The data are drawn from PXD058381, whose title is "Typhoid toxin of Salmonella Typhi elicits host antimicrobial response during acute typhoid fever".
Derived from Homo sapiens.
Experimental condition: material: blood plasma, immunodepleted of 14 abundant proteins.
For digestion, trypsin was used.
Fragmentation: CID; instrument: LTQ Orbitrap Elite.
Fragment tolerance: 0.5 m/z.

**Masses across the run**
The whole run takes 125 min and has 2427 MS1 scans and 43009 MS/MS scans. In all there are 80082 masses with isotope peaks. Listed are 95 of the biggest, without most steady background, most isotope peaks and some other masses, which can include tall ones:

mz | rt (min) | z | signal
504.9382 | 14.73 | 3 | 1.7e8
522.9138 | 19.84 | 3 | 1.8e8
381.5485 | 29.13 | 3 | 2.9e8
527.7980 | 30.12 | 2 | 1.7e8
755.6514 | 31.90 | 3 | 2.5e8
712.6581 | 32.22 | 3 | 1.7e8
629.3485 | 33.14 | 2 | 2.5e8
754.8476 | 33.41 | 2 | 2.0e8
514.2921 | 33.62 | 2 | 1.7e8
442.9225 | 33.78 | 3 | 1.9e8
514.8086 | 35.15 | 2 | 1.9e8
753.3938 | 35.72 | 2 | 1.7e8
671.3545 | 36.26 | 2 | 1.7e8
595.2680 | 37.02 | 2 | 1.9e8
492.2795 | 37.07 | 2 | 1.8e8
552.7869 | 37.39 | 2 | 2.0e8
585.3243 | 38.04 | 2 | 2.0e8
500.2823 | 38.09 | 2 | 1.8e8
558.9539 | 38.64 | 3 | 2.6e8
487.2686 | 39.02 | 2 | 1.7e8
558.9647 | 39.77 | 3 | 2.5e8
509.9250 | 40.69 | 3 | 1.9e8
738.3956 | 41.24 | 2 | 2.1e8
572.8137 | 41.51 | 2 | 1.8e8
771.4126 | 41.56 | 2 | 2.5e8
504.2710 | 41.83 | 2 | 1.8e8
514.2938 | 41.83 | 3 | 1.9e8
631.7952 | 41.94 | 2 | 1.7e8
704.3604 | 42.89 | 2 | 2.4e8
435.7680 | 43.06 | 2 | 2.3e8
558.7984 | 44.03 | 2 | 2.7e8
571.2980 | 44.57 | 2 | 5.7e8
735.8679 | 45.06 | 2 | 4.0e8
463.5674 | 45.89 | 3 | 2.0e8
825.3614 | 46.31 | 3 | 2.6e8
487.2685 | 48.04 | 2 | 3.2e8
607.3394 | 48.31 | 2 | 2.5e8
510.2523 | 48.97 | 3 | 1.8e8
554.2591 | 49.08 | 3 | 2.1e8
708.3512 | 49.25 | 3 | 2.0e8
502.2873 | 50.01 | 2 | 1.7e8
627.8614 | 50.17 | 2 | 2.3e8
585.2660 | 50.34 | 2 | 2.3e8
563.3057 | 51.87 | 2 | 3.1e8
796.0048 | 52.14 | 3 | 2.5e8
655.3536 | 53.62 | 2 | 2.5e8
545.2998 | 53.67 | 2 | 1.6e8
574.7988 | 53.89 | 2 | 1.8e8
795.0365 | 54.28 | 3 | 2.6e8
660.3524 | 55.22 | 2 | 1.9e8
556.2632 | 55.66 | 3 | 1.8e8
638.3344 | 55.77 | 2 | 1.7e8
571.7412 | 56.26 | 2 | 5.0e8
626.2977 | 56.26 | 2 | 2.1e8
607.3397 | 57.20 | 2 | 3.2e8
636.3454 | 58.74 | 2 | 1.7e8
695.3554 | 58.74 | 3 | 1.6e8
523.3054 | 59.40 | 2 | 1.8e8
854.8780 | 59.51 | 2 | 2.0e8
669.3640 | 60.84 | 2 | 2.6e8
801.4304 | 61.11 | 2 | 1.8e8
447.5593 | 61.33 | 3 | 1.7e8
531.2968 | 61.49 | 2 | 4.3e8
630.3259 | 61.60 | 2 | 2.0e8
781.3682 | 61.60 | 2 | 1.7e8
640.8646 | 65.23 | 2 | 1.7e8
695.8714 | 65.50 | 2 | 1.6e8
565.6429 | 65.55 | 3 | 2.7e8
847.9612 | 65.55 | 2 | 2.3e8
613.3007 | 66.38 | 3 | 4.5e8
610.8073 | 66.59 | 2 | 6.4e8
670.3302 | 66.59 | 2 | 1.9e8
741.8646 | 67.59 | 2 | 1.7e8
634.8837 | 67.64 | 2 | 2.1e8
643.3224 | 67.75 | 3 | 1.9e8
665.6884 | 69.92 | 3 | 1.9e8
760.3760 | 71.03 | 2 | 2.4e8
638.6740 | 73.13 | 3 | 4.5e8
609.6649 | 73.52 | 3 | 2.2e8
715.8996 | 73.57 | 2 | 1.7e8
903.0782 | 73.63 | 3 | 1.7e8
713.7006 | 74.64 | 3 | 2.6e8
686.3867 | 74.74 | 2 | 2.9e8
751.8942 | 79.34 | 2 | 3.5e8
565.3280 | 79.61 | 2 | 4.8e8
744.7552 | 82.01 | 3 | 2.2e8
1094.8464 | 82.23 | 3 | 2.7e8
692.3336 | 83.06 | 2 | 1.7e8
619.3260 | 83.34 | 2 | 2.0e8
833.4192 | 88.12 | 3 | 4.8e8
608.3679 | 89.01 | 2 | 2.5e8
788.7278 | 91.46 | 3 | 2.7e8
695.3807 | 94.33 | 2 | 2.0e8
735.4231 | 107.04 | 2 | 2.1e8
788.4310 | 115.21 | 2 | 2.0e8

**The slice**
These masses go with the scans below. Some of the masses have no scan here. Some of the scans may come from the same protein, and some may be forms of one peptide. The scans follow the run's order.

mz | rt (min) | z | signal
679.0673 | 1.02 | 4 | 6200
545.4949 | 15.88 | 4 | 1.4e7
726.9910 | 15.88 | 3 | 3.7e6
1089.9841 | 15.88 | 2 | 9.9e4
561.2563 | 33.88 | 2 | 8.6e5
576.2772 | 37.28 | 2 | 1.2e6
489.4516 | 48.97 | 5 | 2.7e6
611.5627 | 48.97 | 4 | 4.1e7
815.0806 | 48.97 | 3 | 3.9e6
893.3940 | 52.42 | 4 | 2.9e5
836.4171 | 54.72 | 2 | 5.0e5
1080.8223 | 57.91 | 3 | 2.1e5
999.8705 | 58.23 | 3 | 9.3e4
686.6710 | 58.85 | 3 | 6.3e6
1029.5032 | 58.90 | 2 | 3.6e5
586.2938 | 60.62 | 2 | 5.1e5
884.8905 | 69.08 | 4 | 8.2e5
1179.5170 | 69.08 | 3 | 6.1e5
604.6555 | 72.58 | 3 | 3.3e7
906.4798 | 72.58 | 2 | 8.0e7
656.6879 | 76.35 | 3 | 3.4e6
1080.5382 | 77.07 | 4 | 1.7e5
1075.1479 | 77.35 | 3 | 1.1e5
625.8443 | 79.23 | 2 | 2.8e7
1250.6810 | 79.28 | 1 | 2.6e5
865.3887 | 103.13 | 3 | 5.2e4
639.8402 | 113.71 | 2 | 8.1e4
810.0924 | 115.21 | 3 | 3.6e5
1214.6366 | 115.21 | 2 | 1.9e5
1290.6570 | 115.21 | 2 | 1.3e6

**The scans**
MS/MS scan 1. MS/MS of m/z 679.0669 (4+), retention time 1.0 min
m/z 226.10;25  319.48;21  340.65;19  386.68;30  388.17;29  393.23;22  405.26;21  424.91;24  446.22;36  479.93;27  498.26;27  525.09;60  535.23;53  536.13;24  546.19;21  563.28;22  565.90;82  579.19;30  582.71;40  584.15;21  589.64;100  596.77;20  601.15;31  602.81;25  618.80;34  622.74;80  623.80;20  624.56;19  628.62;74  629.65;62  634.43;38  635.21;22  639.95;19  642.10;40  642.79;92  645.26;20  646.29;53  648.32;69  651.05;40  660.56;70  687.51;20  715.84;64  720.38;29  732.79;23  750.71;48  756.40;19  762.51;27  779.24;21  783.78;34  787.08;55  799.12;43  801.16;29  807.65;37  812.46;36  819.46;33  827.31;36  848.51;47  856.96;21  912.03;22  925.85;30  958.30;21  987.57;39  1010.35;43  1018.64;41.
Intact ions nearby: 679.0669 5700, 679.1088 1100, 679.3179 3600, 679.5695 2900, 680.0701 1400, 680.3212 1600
What each peak is:
- 319.48: y3 +GSR
- 535.23: y5 +SE
- 720.38: y7 +GQ
- 848.51: y8 +Q
- 424.91: y8++
- 1018.64: y10 +AV
- 783.78: b14++
- 645.26: b6-H2O or y6-H2O
- 536.13: y5 isotope
ID: HHEASTHADISRHSQ[+0.9840]AVQGQSEGSR
Match confidence: less likely, 35%
Other candidates: HHEASTHADISRHSQAVQGQSEGSR at M+1 (less likely, 10%); HHEASTHADISRHSQAVQ[+0.9840]GQSEGSR (less likely, 5%); another sequence or form (about even, 50%)
Source protein: Filaggrin (FLG, P20930), a common contaminant, if the peptide is right

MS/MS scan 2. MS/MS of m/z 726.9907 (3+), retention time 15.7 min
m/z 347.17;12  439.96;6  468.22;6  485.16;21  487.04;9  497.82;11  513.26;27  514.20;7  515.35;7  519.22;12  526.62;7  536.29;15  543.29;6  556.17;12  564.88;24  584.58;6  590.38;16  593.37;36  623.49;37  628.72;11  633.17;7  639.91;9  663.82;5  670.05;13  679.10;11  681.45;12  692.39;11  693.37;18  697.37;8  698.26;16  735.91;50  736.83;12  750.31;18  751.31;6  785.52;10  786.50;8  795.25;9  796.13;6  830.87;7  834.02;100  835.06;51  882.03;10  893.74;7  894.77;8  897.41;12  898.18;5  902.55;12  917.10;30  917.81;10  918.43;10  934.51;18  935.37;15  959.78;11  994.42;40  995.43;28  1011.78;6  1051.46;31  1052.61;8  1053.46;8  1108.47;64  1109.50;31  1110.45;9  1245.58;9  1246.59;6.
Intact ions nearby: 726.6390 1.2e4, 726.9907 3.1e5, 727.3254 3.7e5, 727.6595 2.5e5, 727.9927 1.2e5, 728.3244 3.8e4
What each peak is:
- 347.17: y3 +ATR
- 519.22: y5 +GD
- 590.38: y6 +A
- 750.31: y7 +C[+57.0215]
- 897.41: y8 +F
- 994.42: y9 +P
- 497.82: y9++
- 1051.46: y10 +G
- 1108.47: y11 +G
- 1245.58: y12 +H
- 623.49: y12++
- 735.91: y14++ +PQ
- 785.52: y15++ +V
- 834.02: y16++ +P
- 902.55: y17++ +H
- 959.78: y18++ +N
- 693.37: y19+++ +C[+57.0215]
- 513.26: b4
- 934.51: b8
- 536.29: b9++ +H
- 564.88: b10++ +G
- 593.37: b11++ +G
- 795.25: b14++ +PFC[+57.0215]
- 830.87: b15++ +A
- 917.10: b17++ +GD
- 1053.46: b9-H2O
- 485.16: a4 or y14-H2O+++
- 514.20: b4 isotope
- 751.31: y7 isotope
- 995.43: y9 isotope
- 1052.61: y10 isotope
- 1109.50: y11 isotope
- 1246.59: y12 isotope
ID: TC[+57.0215]NHPVPQHGGPFC[+57.0215]AGDATR
Match confidence: almost certain, 99%
Other candidates: none found
Source protein: Properdin (CFP, P27918)

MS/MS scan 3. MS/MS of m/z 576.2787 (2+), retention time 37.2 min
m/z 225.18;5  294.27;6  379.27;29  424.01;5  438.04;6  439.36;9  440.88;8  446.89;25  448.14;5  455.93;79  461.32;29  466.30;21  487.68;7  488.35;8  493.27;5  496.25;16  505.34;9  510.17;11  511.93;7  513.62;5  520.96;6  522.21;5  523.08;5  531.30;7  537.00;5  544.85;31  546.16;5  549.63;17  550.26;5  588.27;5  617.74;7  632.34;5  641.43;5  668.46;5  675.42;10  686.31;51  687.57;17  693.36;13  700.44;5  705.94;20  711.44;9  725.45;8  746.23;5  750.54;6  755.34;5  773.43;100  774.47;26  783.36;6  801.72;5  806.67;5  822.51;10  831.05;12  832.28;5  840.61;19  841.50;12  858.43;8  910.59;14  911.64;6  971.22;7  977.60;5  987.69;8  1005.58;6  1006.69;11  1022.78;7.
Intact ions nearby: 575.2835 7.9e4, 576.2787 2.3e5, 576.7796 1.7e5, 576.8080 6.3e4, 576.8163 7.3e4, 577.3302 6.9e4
What each peak is:
- 294.27: y2 +FK
- 686.31: y6
- 773.43: y7 +S
- 910.59: y8 +H
- 455.93: y8++
- 379.27: b3 +[+27.9949]-NVH
- 466.30: b4 +S
- 711.44: b7 +GST
- 858.43: b8 +F
- 1005.58: b9 +F
- 668.46: y6-H2O
- 446.89: y8-H2O++
- 225.18: b2-NH3
- 693.36: b7-H2O
- 505.34: b5-H2O or y9++
- 774.47: y7 isotope
- 911.64: y8 isotope
ID: [+27.9949]-NVHSGSTFFK
Match confidence: highly likely, 85%
Other candidates: another sequence or form (less likely, 15%)
Source protein: Inter-alpha-trypsin inhibitor heavy chain H4 (ITIH4, Q14624)

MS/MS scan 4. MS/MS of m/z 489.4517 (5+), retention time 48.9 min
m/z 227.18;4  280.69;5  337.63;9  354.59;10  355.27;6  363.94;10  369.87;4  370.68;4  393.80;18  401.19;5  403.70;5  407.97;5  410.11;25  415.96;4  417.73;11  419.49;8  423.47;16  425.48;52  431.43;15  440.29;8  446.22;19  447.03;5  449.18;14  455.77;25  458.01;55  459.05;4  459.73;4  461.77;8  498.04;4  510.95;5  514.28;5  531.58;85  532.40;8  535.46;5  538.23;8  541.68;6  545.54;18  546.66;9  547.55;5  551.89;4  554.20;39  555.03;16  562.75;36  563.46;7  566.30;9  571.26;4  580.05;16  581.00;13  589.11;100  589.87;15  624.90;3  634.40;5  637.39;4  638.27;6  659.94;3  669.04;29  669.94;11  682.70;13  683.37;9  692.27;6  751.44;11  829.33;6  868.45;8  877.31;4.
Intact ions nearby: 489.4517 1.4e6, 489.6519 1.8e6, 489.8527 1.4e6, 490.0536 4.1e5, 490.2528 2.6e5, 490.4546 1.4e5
What each peak is:
- 393.80: y7++
- 458.01: y8++ +Q
- 531.58: y9++ +F
- 589.11: y10++ +D
- 669.04: y11++ +C[+57.0215]
- 554.20: b10++
- 634.40: b11++ +C[+57.0215]
- 423.47: b11+++
- 461.77: b12+++ +D
- 829.33: b14++ +FQ
- 580.05: y10-H2O++ or y15+++
ID: QLKEHAVEGDC[+57.0215]DFQLLKLDGK
Match confidence: almost certain, 99%
Other candidates: none found
Source protein: Alpha-2-HS-glycoprotein (AHSG, P02765)

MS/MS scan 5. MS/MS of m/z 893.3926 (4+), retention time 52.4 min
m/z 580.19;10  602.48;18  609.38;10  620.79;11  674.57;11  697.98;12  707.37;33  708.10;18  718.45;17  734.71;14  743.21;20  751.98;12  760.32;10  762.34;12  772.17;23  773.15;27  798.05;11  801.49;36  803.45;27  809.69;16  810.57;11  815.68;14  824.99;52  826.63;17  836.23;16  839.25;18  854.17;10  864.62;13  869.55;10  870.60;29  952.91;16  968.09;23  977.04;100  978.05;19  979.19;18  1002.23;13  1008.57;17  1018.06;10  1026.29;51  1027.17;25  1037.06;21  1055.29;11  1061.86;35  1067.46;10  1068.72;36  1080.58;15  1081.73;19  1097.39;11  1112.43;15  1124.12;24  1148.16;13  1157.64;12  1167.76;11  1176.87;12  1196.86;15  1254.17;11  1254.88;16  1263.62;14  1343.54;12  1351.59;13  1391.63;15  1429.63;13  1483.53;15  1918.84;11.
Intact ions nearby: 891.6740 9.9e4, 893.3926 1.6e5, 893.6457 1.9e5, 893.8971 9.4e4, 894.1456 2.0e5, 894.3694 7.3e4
What each peak is:
- 602.48: y6
- 869.55: y9 +PGI
- 1080.58: y11 +PN
- 620.79: y12++ +C[+57.0215]
- 977.04: y19++
- 1026.29: y20++ +V
- 1061.86: y21++ +A
- 1112.43: y22++ +T
- 1429.63: y27++
- 674.57: b11++
- 760.32: b13++ +TA
- 1068.72: b19++
- 1097.39: b20++ +G
- 1351.59: b24++
- 952.91: b26+++ +PG
- 968.09: y19-H2O++
- 1254.17: y25-H2O++
ID: QC[+57.0215]RPNGM[+15.9949]WDGETAVC[+57.0215]DN[+0.9840]GAGHC[+57.0215]PNPGISLGAVR
Match confidence: more likely than not, 80%
Other candidates: another sequence or form (less likely, 20%)
Source protein: Complement C2 (C2, P06681), if the peptide is right

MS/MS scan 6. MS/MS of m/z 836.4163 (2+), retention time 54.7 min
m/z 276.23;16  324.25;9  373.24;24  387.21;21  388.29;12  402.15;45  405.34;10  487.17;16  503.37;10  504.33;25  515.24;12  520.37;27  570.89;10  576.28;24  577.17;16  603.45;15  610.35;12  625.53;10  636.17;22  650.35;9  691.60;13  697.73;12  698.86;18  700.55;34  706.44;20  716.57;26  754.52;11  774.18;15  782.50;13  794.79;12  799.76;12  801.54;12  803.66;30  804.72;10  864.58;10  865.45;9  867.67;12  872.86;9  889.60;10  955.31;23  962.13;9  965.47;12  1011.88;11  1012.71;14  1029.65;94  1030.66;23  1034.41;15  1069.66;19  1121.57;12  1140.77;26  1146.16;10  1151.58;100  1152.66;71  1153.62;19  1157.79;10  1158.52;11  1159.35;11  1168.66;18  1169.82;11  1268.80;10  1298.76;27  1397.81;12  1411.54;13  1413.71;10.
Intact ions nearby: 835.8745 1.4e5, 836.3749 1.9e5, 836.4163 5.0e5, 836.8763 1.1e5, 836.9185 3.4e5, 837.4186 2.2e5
What each peak is:
- 276.23: y2 +EK
- 405.34: y3 +E
- 504.33: y4 +V
- 603.45: y5 +V
- 716.57: y6 +L
- 1029.65: y9 +GQK
- 1157.79: y10 +Q
- 636.17: y11++ +L
- 700.55: y12++ +E
- 402.15: b3 +C[+39.9949]EE
- 515.24: b4 +L
- 1069.66: b9
- 1168.66: b10 +V
- 1151.58: b10-NH3
- 1030.66: y9 isotope
- 1152.66: b10-NH3 isotope
- 1169.82: b10 isotope
ID: C[+39.9949]EELQGQKLVVEEK
Match confidence: more likely than not, 70%
Other candidates: another sequence or form (less likely, 30%)
Source protein: Properdin (CFP, P27918), if the peptide is right

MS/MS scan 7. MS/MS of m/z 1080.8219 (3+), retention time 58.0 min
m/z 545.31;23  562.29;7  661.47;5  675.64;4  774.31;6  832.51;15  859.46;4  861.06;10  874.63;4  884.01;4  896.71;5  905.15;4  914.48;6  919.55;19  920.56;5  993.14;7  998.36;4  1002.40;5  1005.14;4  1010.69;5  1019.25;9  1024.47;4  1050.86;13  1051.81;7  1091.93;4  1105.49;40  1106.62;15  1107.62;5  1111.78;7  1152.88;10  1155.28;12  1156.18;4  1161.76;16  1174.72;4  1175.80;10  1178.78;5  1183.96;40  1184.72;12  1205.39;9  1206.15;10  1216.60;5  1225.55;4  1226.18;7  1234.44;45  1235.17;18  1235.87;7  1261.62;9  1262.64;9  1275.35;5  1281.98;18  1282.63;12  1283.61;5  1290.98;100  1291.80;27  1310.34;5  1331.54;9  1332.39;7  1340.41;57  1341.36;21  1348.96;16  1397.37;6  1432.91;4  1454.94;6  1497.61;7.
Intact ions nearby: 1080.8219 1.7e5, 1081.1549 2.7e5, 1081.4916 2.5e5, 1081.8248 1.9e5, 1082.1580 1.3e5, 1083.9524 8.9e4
What each peak is:
- 545.31: y4
- 832.51: y7 +GTE
- 919.55: y8 +S
- 1105.49: y9 +W
- 1261.62: y11 +GV
- 1111.78: y19++
- 1155.28: y20++ +S
- 1183.96: y21++ +G
- 1234.44: y22++ +T
- 1290.98: y23++ +L
- 1340.41: y24++ +V
- 562.29: b5
- 661.47: b6 +V
- 774.31: b7 +L
- 905.15: b16++
- 1019.25: b19++ +GNG
- 1161.76: b21++ +VW
- 1205.39: b22++ +S
- 1348.96: b25++ +GTE
- 914.48: b9-H2O
- 1002.40: b10-NH3
- 861.06: y15++ or y23+++
- 1152.88: b21-H2O++ or b21-NH3++
- 920.56: y8 isotope
ID: C[+57.0215]SSNLVLTGSSEREC[+57.0215]QGNGVWSGTEPIC[+57.0215]R
Match confidence: almost certain, 99%
Other candidates: none found
Source protein: Complement C2 (C2, P06681)

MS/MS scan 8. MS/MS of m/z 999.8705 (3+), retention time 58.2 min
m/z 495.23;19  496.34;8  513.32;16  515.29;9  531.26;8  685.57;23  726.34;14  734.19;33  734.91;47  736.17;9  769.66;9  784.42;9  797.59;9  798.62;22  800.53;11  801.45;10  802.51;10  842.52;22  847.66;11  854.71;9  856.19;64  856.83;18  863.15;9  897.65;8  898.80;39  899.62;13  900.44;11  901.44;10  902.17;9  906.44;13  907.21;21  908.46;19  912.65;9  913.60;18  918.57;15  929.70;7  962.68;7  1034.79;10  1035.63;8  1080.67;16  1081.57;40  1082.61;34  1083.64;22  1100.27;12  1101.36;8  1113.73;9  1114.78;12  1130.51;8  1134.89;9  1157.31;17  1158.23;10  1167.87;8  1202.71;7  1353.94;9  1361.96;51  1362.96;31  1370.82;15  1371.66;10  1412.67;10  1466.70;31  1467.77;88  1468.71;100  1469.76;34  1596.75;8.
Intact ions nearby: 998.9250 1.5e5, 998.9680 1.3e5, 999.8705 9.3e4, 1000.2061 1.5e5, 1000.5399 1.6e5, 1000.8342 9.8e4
What each peak is:
- 685.57: y6
- 800.53: y7 +D
- 913.60: y8 +L
- 1113.73: y10 +TV
- 863.15: y15++
- 906.44: y16++ +S
- 1034.79: y18++ +QK
- 842.52: y22+++
- 1361.96: y24++ +PT
- 1157.31: b20++
- 1412.67: b25++
- 897.65: y16-H2O++
- 784.42: b7-H2O
- 912.65: b8-H2O
- 1370.82: y12 or b12
ID: FKPTLSQQQKSPEQQETVLDGNLIIR
Match confidence: highly likely, 90%
Other candidates: none found
Source protein: Inter-alpha-trypsin inhibitor heavy chain H4 (ITIH4, Q14624)

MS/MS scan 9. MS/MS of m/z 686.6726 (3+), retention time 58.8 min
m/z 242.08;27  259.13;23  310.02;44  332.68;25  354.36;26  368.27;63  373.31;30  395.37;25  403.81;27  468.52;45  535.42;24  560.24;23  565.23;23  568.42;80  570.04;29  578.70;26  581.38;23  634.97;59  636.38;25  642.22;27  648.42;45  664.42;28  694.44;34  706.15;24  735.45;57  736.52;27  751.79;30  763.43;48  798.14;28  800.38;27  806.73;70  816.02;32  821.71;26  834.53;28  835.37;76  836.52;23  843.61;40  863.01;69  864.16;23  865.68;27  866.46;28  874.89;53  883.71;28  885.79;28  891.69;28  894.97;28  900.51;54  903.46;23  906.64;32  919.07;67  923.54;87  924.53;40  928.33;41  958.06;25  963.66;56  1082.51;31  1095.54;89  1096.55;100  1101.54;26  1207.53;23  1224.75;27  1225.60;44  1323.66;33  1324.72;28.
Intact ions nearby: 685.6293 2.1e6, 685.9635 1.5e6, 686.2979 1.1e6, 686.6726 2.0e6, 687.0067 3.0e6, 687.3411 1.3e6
What each peak is:
- 373.31: y3 +LLK
- 648.42: y5 +FQ
- 763.43: y6 +D
- 923.54: y7 +C[+57.0215]
- 1095.54: y9 +GD
- 1323.66: y11 +VE
- 894.97: y15++
- 634.97: y16+++ +L
- 664.42: b5
- 332.68: b5++
- 735.45: b6 +A
- 368.27: b6++
- 834.53: b7 +V
- 963.66: b8 +E
- 568.42: b10++ +GD
- 706.15: b12++ +C[+57.0215]D
- 843.61: b14++ +FQ
- 1207.53: y10-NH3
- 636.38: a5
- 736.52: b6 isotope
- 924.53: y7 isotope
- 1324.72: y11 isotope
ID: [+27.9949]-QLKEHAVEGDC[+57.0215]DFQLLK
Match confidence: highly likely, 90%
Other candidates: none found
Source protein: Alpha-2-HS-glycoprotein (AHSG, P02765)

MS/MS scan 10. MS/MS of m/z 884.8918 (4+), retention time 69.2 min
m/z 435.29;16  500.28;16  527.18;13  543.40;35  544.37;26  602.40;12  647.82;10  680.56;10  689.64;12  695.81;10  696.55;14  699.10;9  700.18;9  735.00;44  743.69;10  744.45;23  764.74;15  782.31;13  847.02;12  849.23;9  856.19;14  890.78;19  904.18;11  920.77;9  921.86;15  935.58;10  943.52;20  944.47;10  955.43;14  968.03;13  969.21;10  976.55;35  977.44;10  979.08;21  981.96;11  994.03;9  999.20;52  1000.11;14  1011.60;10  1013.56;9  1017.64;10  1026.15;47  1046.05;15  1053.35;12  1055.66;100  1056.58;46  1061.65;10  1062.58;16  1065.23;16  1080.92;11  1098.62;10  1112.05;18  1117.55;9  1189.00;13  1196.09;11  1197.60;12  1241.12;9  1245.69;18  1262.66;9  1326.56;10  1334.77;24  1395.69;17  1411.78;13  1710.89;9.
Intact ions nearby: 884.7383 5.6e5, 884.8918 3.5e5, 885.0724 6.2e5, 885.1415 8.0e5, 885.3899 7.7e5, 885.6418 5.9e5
What each peak is:
- 602.40: y6
- 435.29: y9++ +PGI
- 689.64: y13++
- 782.31: y16++ +GAG
- 976.55: y19++ +C[+57.0215]DN
- 1026.15: y20++ +V
- 1061.65: y21++ +A
- 1112.05: y22++ +T
- 1262.66: y25++ +DGE
- 904.18: y26+++ +W
- 1013.56: b8
- 1334.77: b24++
- 1411.78: b26++ +PG
- 1046.05: b29+++ +ISL
- 1062.58: y11-H2O
- 921.86: b16-H2O++
- 979.08: b17-H2O++ or b27+++
ID: [-17.0265]-QC[+57.0215]RPNGMWDGETAVC[+57.0215]DNGAGHC[+57.0215]PNPGISLGAVR
Match confidence: almost certain, 99%
Other candidates: none found
Source protein: Complement C2 (C2, P06681)

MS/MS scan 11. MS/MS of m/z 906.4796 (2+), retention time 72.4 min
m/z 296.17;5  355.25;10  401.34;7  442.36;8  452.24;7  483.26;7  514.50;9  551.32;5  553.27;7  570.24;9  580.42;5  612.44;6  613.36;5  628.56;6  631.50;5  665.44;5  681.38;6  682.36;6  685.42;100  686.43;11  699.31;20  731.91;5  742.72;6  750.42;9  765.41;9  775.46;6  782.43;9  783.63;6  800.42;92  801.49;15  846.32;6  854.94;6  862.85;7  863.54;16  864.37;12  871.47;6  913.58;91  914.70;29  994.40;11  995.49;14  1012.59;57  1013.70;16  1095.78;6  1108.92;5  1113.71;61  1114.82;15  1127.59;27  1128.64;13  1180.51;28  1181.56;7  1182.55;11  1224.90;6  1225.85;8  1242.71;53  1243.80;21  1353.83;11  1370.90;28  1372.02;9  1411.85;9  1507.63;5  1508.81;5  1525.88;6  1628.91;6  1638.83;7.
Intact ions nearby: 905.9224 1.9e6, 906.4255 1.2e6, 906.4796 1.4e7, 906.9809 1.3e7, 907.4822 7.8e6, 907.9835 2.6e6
Relative to scan 8, this peptide measures about 1185.65 Da lighter. Shared peaks include scan 8's y6, y8 and y10.
What each peak is:
- 401.34: y3 +IIR
- 514.50: y4 +L
- 628.56: y5 +N
- 685.42: y6 +G
- 913.58: y8 +LD
- 1012.59: y9 +V
- 1113.71: y10 +T
- 1242.71: y11 +E
- 1370.90: y12 +Q
- 442.36: b4
- 570.24: b5 +Q
- 699.31: b6 +E
- 1127.59: b10
- 1411.85: b13 +GNL
- 1095.78: y10-H2O
- 1225.85: y11-NH3
- 1353.83: y12-NH3
- 296.17: b3-H2O
- 553.27: b5-NH3
- 681.38: b6-H2O
- 682.36: b6-NH3
- 995.49: b9-NH3
- 1507.63: b14-NH3
- 871.47: a8
- 782.43: b7-H2O or y7-H2O
- 800.42: b7 or y7
- 686.43: y6 isotope
- 914.70: y8 isotope
- 1013.70: y9 isotope
- 1114.82: y10 isotope
- 1128.64: b10 isotope
- 1243.80: y11 isotope
- 1372.02: y12 isotope
- 1508.81: b14-NH3 isotope
ID: SPEQQETVLDGNLIIR
Match confidence: almost certain, 99%
Other candidates: none found
Source protein: Inter-alpha-trypsin inhibitor heavy chain H4 (ITIH4, Q14624)

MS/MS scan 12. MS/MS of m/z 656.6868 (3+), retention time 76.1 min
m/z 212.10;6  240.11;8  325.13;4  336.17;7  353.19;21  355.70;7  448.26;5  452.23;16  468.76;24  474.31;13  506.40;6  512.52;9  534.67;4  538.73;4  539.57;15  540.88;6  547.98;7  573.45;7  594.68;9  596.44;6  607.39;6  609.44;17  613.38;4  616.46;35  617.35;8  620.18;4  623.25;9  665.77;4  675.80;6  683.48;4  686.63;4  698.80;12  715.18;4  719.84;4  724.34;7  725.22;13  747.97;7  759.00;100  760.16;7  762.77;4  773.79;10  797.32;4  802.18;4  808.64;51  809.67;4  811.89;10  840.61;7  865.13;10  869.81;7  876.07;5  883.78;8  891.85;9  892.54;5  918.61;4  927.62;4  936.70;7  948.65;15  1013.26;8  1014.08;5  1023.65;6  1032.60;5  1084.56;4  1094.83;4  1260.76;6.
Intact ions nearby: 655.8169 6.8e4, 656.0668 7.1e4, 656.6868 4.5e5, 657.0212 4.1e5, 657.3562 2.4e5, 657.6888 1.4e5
What each peak is:
- 474.31: y4
- 573.45: y5 +V
- 355.70: y6++ +H
- 936.70: y8 +PE
- 468.76: y8++
- 1023.65: y9 +S
- 512.52: y9++
- 547.98: y10++ +A
- 616.46: y11++ +H
- 665.77: y12++ +V
- 759.00: y13++ +W
- 808.64: y14++ +V
- 865.13: y15++ +L
- 609.44: y16+++ +P
- 240.11: b2 +[+27.9949]-NP
- 353.19: b3 +L
- 452.23: b4 +V
- 1032.60: b9
- 698.80: b12++ +PEH
- 747.97: b13++ +V
- 797.32: b14++ +V
- 212.10: a2
- 325.13: a3
- 539.57: y14+++ or y10-NH3++
ID: [+27.9949]-NPLVWVHASPEHVVVTR
Match confidence: more likely than not, 80%
Other candidates: another sequence or form (less likely, 20%)
Source protein: Inter-alpha-trypsin inhibitor heavy chain H4 (ITIH4, Q14624), if the peptide is right

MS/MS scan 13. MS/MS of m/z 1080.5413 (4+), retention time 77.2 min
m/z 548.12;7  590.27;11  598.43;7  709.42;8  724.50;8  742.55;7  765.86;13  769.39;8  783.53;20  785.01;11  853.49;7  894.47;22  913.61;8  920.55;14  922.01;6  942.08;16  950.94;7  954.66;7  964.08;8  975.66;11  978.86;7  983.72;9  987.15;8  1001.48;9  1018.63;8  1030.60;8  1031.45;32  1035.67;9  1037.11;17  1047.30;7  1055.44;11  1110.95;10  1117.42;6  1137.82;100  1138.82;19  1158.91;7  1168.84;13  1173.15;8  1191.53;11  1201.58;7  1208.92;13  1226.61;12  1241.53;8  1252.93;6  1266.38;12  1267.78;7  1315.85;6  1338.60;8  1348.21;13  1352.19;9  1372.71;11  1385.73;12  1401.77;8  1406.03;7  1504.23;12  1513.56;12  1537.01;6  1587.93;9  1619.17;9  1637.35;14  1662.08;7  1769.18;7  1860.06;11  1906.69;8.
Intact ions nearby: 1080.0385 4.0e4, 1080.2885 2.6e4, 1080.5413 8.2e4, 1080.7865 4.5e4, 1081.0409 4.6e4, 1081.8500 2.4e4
What each peak is: none
ID: not identified

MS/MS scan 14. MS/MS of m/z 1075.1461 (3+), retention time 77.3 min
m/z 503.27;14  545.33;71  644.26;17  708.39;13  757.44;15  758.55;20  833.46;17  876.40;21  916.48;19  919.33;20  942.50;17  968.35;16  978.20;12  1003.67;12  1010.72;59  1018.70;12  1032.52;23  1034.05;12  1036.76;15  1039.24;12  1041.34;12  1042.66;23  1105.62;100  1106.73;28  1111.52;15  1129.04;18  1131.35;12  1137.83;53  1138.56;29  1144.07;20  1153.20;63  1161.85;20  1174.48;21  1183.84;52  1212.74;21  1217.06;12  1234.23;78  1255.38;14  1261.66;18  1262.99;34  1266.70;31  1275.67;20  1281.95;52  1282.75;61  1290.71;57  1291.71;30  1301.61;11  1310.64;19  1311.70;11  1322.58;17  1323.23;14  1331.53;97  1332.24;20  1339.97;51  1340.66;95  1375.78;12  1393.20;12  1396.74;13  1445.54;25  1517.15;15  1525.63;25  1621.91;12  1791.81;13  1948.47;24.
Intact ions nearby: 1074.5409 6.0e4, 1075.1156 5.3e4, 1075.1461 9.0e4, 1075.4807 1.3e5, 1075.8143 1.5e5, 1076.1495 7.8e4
Relative to scan 7, this peptide measures about 17.03 Da lighter. Shared peaks include scan 7's y8, y9, y11, y19++, y21++, y22++ and y23++. Shifted by that mass, divided by the ion's charge: that scan's b6 to 644.26, b7 to 757.44, b19++ to 1010.72, b21++ to 1153.20.
What each peak is:
- 919.33: y8
- 1105.62: y9 +W
- 1261.66: y11 +GV
- 1375.78: y12 +N
- 1003.67: y17++
- 1111.52: y19++ +SE
- 1183.84: y21++ +GS
- 1234.23: y22++ +T
- 1290.71: y23++ +L
- 1396.74: y25++ +LV
- 644.26: b6
- 757.44: b7 +L
- 1791.81: b16
- 1010.72: b19++ +GNG
- 1153.20: b21++ +VW
- 1275.67: b24++ +SGT
- 1525.63: b28++
- 1144.07: b21-H2O++
- 1266.70: b24-H2O++
- 545.33: y4 or b5
- 1339.97: b25++ or y24++
- 1445.54: y26++ or b27++
- 1106.73: y9 isotope
ID: C[+57.0215]SSN[-17.0265]LVLTGSSEREC[+57.0215]QGNGVWSGTEPIC[+57.0215]R
Match confidence: more likely than not, 70%
Other candidates: another sequence or form (less likely, 30%)
Source protein: Complement C2 (C2, P06681), if the peptide is right

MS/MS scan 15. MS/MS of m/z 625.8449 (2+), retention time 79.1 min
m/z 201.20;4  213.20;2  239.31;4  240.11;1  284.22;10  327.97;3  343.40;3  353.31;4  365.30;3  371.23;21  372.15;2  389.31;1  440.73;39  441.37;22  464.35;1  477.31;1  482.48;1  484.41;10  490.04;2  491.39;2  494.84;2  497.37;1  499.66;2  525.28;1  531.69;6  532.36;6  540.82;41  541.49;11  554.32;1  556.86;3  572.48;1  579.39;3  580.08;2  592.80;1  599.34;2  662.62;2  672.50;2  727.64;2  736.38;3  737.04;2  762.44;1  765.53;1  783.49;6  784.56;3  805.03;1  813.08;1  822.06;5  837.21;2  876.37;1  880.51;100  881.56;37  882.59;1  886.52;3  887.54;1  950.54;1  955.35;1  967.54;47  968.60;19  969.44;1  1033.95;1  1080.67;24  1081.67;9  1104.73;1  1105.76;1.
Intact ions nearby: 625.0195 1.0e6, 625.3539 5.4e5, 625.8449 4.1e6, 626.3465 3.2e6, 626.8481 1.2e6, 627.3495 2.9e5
What each peak is:
- 365.30: y3 +FAK
- 579.39: y5 +DV
- 783.49: y7 +GF
- 880.51: y8 +P
- 440.73: y8++
- 967.54: y9 +S
- 484.41: y9++
- 1080.67: y10 +I
- 540.82: y10++
- 284.22: b3 +AVI
- 371.23: b4 +S
- 672.50: b7 +PGF
- 886.52: b9 +DV
- 201.20: y2-NH3
- 353.31: b4-H2O
- 343.40: a4
- 372.15: b4 isotope
- 784.56: y7 isotope
- 881.56: y8 isotope
- 887.54: b9 isotope
- 968.60: y9 isotope
- 1081.67: y10 isotope
ID: AVISPGFDVFAK
Match confidence: almost certain, 99%
Other candidates: none found
Source protein: Complement C2 (C2, P06681)

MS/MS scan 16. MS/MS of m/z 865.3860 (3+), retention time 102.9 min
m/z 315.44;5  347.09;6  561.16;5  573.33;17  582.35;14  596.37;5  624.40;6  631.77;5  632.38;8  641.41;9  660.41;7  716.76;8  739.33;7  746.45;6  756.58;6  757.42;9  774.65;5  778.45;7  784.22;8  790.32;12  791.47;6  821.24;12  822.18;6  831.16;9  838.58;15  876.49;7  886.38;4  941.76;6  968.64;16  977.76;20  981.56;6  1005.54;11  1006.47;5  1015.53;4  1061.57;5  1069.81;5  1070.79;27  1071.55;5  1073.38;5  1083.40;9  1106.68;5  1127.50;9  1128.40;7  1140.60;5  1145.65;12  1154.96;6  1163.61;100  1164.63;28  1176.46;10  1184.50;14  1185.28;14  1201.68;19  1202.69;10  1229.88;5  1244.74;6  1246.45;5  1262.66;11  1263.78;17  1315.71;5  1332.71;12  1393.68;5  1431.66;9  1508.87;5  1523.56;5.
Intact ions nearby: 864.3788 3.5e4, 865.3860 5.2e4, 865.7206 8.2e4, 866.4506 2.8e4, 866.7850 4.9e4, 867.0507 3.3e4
What each peak is:
- 660.41: y6
- 876.49: y8 +TD
- 1106.68: y10 +T[-18.0106]F
- 1163.61: y11 +G
- 582.35: y11++
- 1262.66: y12 +V
- 631.77: y12++
- 1393.68: y13 +M
- 1508.87: y14 +D
- 790.32: y15++ +A
- 977.76: y18++ +DVC[+57.0215]
- 1070.79: y19++ +W
- 1127.50: y20++ +N
- 641.41: b5
- 1015.53: b8 +DVC[+57.0215]
- 1201.68: b10 +AD
- 1332.71: b11 +M
- 1431.66: b12 +V
- 1083.40: b19++
- 1140.60: b20++ +D
- 757.42: y7-H2O
- 1005.54: y9-H2O
- 573.33: y11-H2O++
- 1244.74: y12-H2O
- 1061.57: y19-H2O++
- 624.40: b5-NH3
- 739.33: b6-NH3
- 1184.50: y21++ or b10-NH3
- 1164.63: y11 isotope
- 1202.69: b10 isotope
ID: LLNNWDVC[+57.0215]ADMVGT[-18.0106]FTDTEDPAK
Match confidence: about even, 40%
Other candidates: LLNNWDVC[+57.0215]ADMVGTFTD[-18.0106]TEDPAK (less likely, 30%); LLNNWDVC[+57.0215]ADMVGTFT[-18.0106]DTEDPAK (less likely, 5%); another sequence or form (less likely, 25%)
Localization is not certain.
Source protein: Retinol-binding protein 4 (RBP4, P02753), if the peptide is right

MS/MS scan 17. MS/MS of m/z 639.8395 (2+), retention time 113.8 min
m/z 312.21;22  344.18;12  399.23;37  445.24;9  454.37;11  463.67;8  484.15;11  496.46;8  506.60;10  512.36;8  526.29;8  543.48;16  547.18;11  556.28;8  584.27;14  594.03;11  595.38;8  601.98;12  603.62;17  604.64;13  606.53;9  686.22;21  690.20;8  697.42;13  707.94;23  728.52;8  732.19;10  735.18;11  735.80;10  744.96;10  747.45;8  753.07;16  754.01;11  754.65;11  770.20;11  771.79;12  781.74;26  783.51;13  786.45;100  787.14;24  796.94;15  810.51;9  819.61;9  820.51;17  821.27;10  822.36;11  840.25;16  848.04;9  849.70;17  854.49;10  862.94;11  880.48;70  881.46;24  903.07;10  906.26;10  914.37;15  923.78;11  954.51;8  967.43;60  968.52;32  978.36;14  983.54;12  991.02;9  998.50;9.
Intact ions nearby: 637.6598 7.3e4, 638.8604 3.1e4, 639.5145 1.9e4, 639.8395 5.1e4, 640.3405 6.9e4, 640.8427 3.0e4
What each peak is:
- 783.51: y7
- 880.48: y8 +P
- 967.43: y9 +S
- 312.21: b3 +[+27.9949]-AVI
- 399.23: b4 +S
- 914.37: b9
- 881.46: y8 isotope
- 968.52: y9 isotope
ID: [+27.9949]-AVISPGFDVFAK
Match confidence: less likely, 35%
Other candidates: another sequence or form (more likely than not, 65%)
Source protein: Complement C2 (C2, P06681), if the peptide is right

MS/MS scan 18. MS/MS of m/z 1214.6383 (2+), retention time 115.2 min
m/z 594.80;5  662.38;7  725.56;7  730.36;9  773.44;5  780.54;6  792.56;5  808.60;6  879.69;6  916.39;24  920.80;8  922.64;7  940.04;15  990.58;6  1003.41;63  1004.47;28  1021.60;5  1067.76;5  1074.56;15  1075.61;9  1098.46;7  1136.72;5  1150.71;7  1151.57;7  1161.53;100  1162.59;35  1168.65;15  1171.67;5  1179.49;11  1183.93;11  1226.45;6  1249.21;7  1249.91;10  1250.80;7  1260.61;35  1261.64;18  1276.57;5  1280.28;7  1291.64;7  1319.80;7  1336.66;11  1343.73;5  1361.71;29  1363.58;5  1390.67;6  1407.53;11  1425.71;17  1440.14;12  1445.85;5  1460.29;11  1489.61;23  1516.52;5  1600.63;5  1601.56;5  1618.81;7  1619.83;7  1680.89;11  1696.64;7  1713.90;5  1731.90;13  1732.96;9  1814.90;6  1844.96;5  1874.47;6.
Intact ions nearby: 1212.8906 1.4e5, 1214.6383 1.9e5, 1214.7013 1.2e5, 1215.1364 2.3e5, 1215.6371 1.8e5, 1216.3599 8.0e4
What each peak is:
- 730.36: y6
- 916.39: y8 +DA
- 1003.41: y9 +S
- 1074.56: y10 +A
- 1161.53: y11 +S
- 1260.61: y12 +V
- 1361.71: y13 +T
- 1489.61: y14 +Q
- 1618.81: y15 +E
- 1731.90: y16 +L
- 1844.96: y17 +L
- 1067.76: b9
- 1168.65: b10 +T
- 1425.71: b13 +VSA
- 1343.73: y13-H2O
- 1600.63: y15-H2O
- 1713.90: y16-H2O
- 792.56: b7-H2O
- 922.64: b8-NH3
- 1150.71: b10-H2O
- 1336.66: b12-H2O
- 1680.89: b16-H2O
- 1004.47: y9 isotope
- 1075.61: y10 isotope
- 1162.59: y11 isotope
- 1261.64: y12 isotope
- 1601.56: y15-H2O isotope
- 1619.83: y15 isotope
- 1732.96: y16 isotope
ID: LTIQQLLEQTVSASDADQQALR
Match confidence: almost certain, 99%
Other candidates: none found
Source protein: Inter-alpha-trypsin inhibitor heavy chain H4 (ITIH4, Q14624)

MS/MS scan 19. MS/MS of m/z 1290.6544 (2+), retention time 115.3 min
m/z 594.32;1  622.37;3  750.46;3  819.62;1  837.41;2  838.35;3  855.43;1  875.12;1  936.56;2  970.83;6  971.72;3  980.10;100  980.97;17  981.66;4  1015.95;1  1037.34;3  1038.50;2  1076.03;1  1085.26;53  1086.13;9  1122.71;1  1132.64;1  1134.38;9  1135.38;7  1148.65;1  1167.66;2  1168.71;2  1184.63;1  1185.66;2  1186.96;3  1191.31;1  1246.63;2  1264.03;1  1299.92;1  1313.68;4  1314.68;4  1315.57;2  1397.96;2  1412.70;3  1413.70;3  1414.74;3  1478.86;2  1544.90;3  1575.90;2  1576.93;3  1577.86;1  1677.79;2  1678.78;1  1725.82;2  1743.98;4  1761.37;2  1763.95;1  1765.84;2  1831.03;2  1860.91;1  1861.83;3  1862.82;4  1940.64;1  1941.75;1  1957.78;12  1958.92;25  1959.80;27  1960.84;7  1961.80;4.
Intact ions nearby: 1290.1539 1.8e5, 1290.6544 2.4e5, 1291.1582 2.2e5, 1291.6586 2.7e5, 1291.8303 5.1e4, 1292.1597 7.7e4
What each peak is: none
ID: none found

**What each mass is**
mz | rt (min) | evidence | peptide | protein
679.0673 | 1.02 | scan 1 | HHEASTHADISRHSQ[+0.9840]AVQGQSEGSR (only a guess) | FLG, a contaminant, if the peptide is right
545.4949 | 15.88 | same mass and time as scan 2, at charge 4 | TC[+57.0215]NHPVPQHGGPFC[+57.0215]AGDATR | CFP
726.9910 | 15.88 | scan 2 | TC[+57.0215]NHPVPQHGGPFC[+57.0215]AGDATR | CFP
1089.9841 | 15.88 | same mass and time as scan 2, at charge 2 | TC[+57.0215]NHPVPQHGGPFC[+57.0215]AGDATR | CFP
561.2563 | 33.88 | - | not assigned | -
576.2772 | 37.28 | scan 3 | [+27.9949]-NVHSGSTFFK | ITIH4
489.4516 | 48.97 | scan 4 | QLKEHAVEGDC[+57.0215]DFQLLKLDGK | AHSG
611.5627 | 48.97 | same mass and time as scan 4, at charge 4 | QLKEHAVEGDC[+57.0215]DFQLLKLDGK | AHSG
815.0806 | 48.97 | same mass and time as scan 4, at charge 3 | QLKEHAVEGDC[+57.0215]DFQLLKLDGK | AHSG
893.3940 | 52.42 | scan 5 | QC[+57.0215]RPNGM[+15.9949]WDGETAVC[+57.0215]DN[+0.9840]GAGHC[+57.0215]PNPGISLGAVR (uncertain) | C2, if the peptide is right
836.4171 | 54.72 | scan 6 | C[+39.9949]EELQGQKLVVEEK (uncertain) | CFP, if the peptide is right
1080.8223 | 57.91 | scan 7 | C[+57.0215]SSNLVLTGSSEREC[+57.0215]QGNGVWSGTEPIC[+57.0215]R | C2
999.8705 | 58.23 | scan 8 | FKPTLSQQQKSPEQQETVLDGNLIIR | ITIH4
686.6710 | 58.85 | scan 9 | [+27.9949]-QLKEHAVEGDC[+57.0215]DFQLLK | AHSG
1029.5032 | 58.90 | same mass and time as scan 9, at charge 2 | [+27.9949]-QLKEHAVEGDC[+57.0215]DFQLLK | AHSG
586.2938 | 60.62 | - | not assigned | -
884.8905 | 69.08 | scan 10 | [-17.0265]-QC[+57.0215]RPNGMWDGETAVC[+57.0215]DNGAGHC[+57.0215]PNPGISLGAVR | C2
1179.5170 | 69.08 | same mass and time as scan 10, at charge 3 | [-17.0265]-QC[+57.0215]RPNGMWDGETAVC[+57.0215]DNGAGHC[+57.0215]PNPGISLGAVR | C2
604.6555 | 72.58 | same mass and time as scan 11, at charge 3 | SPEQQETVLDGNLIIR | ITIH4
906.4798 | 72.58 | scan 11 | SPEQQETVLDGNLIIR | ITIH4
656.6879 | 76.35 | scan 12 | [+27.9949]-NPLVWVHASPEHVVVTR (uncertain) | ITIH4, if the peptide is right
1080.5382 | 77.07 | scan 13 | not assigned | -
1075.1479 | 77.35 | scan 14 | C[+57.0215]SSN[-17.0265]LVLTGSSEREC[+57.0215]QGNGVWSGTEPIC[+57.0215]R (uncertain) | C2, if the peptide is right
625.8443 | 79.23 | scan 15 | AVISPGFDVFAK | C2
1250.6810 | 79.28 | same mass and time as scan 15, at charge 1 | AVISPGFDVFAK | C2
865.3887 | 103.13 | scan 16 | LLNNWDVC[+57.0215]ADMVGT[-18.0106]FTDTEDPAK (only a guess) | RBP4, if the peptide is right
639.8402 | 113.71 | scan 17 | [+27.9949]-AVISPGFDVFAK (only a guess) | C2, if the peptide is right
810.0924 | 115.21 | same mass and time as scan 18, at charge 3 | LTIQQLLEQTVSASDADQQALR | ITIH4
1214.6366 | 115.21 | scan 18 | LTIQQLLEQTVSASDADQQALR | ITIH4
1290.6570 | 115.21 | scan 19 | not assigned | -

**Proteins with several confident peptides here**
- Scans 3, 8, 11 and 18: 4 peptides of Inter-alpha-trypsin inhibitor heavy chain H4 (ITIH4, Q14624). These scans cover residues 215-240, 551-572 and 617-626 of its 930 residues. Scan 12 may belong here too.
- Scans 4 and 9: 2 peptides of Alpha-2-HS-glycoprotein (AHSG, P02765). These scans cover residues 104-124 of its 367 residues.
- Scans 7, 10 and 15: 3 peptides of Complement C2 (C2, P06681). These scans cover residues 130-162, 177-205 and 538-549 of its 752 residues. Scans 5, 14 and 17 may belong here too.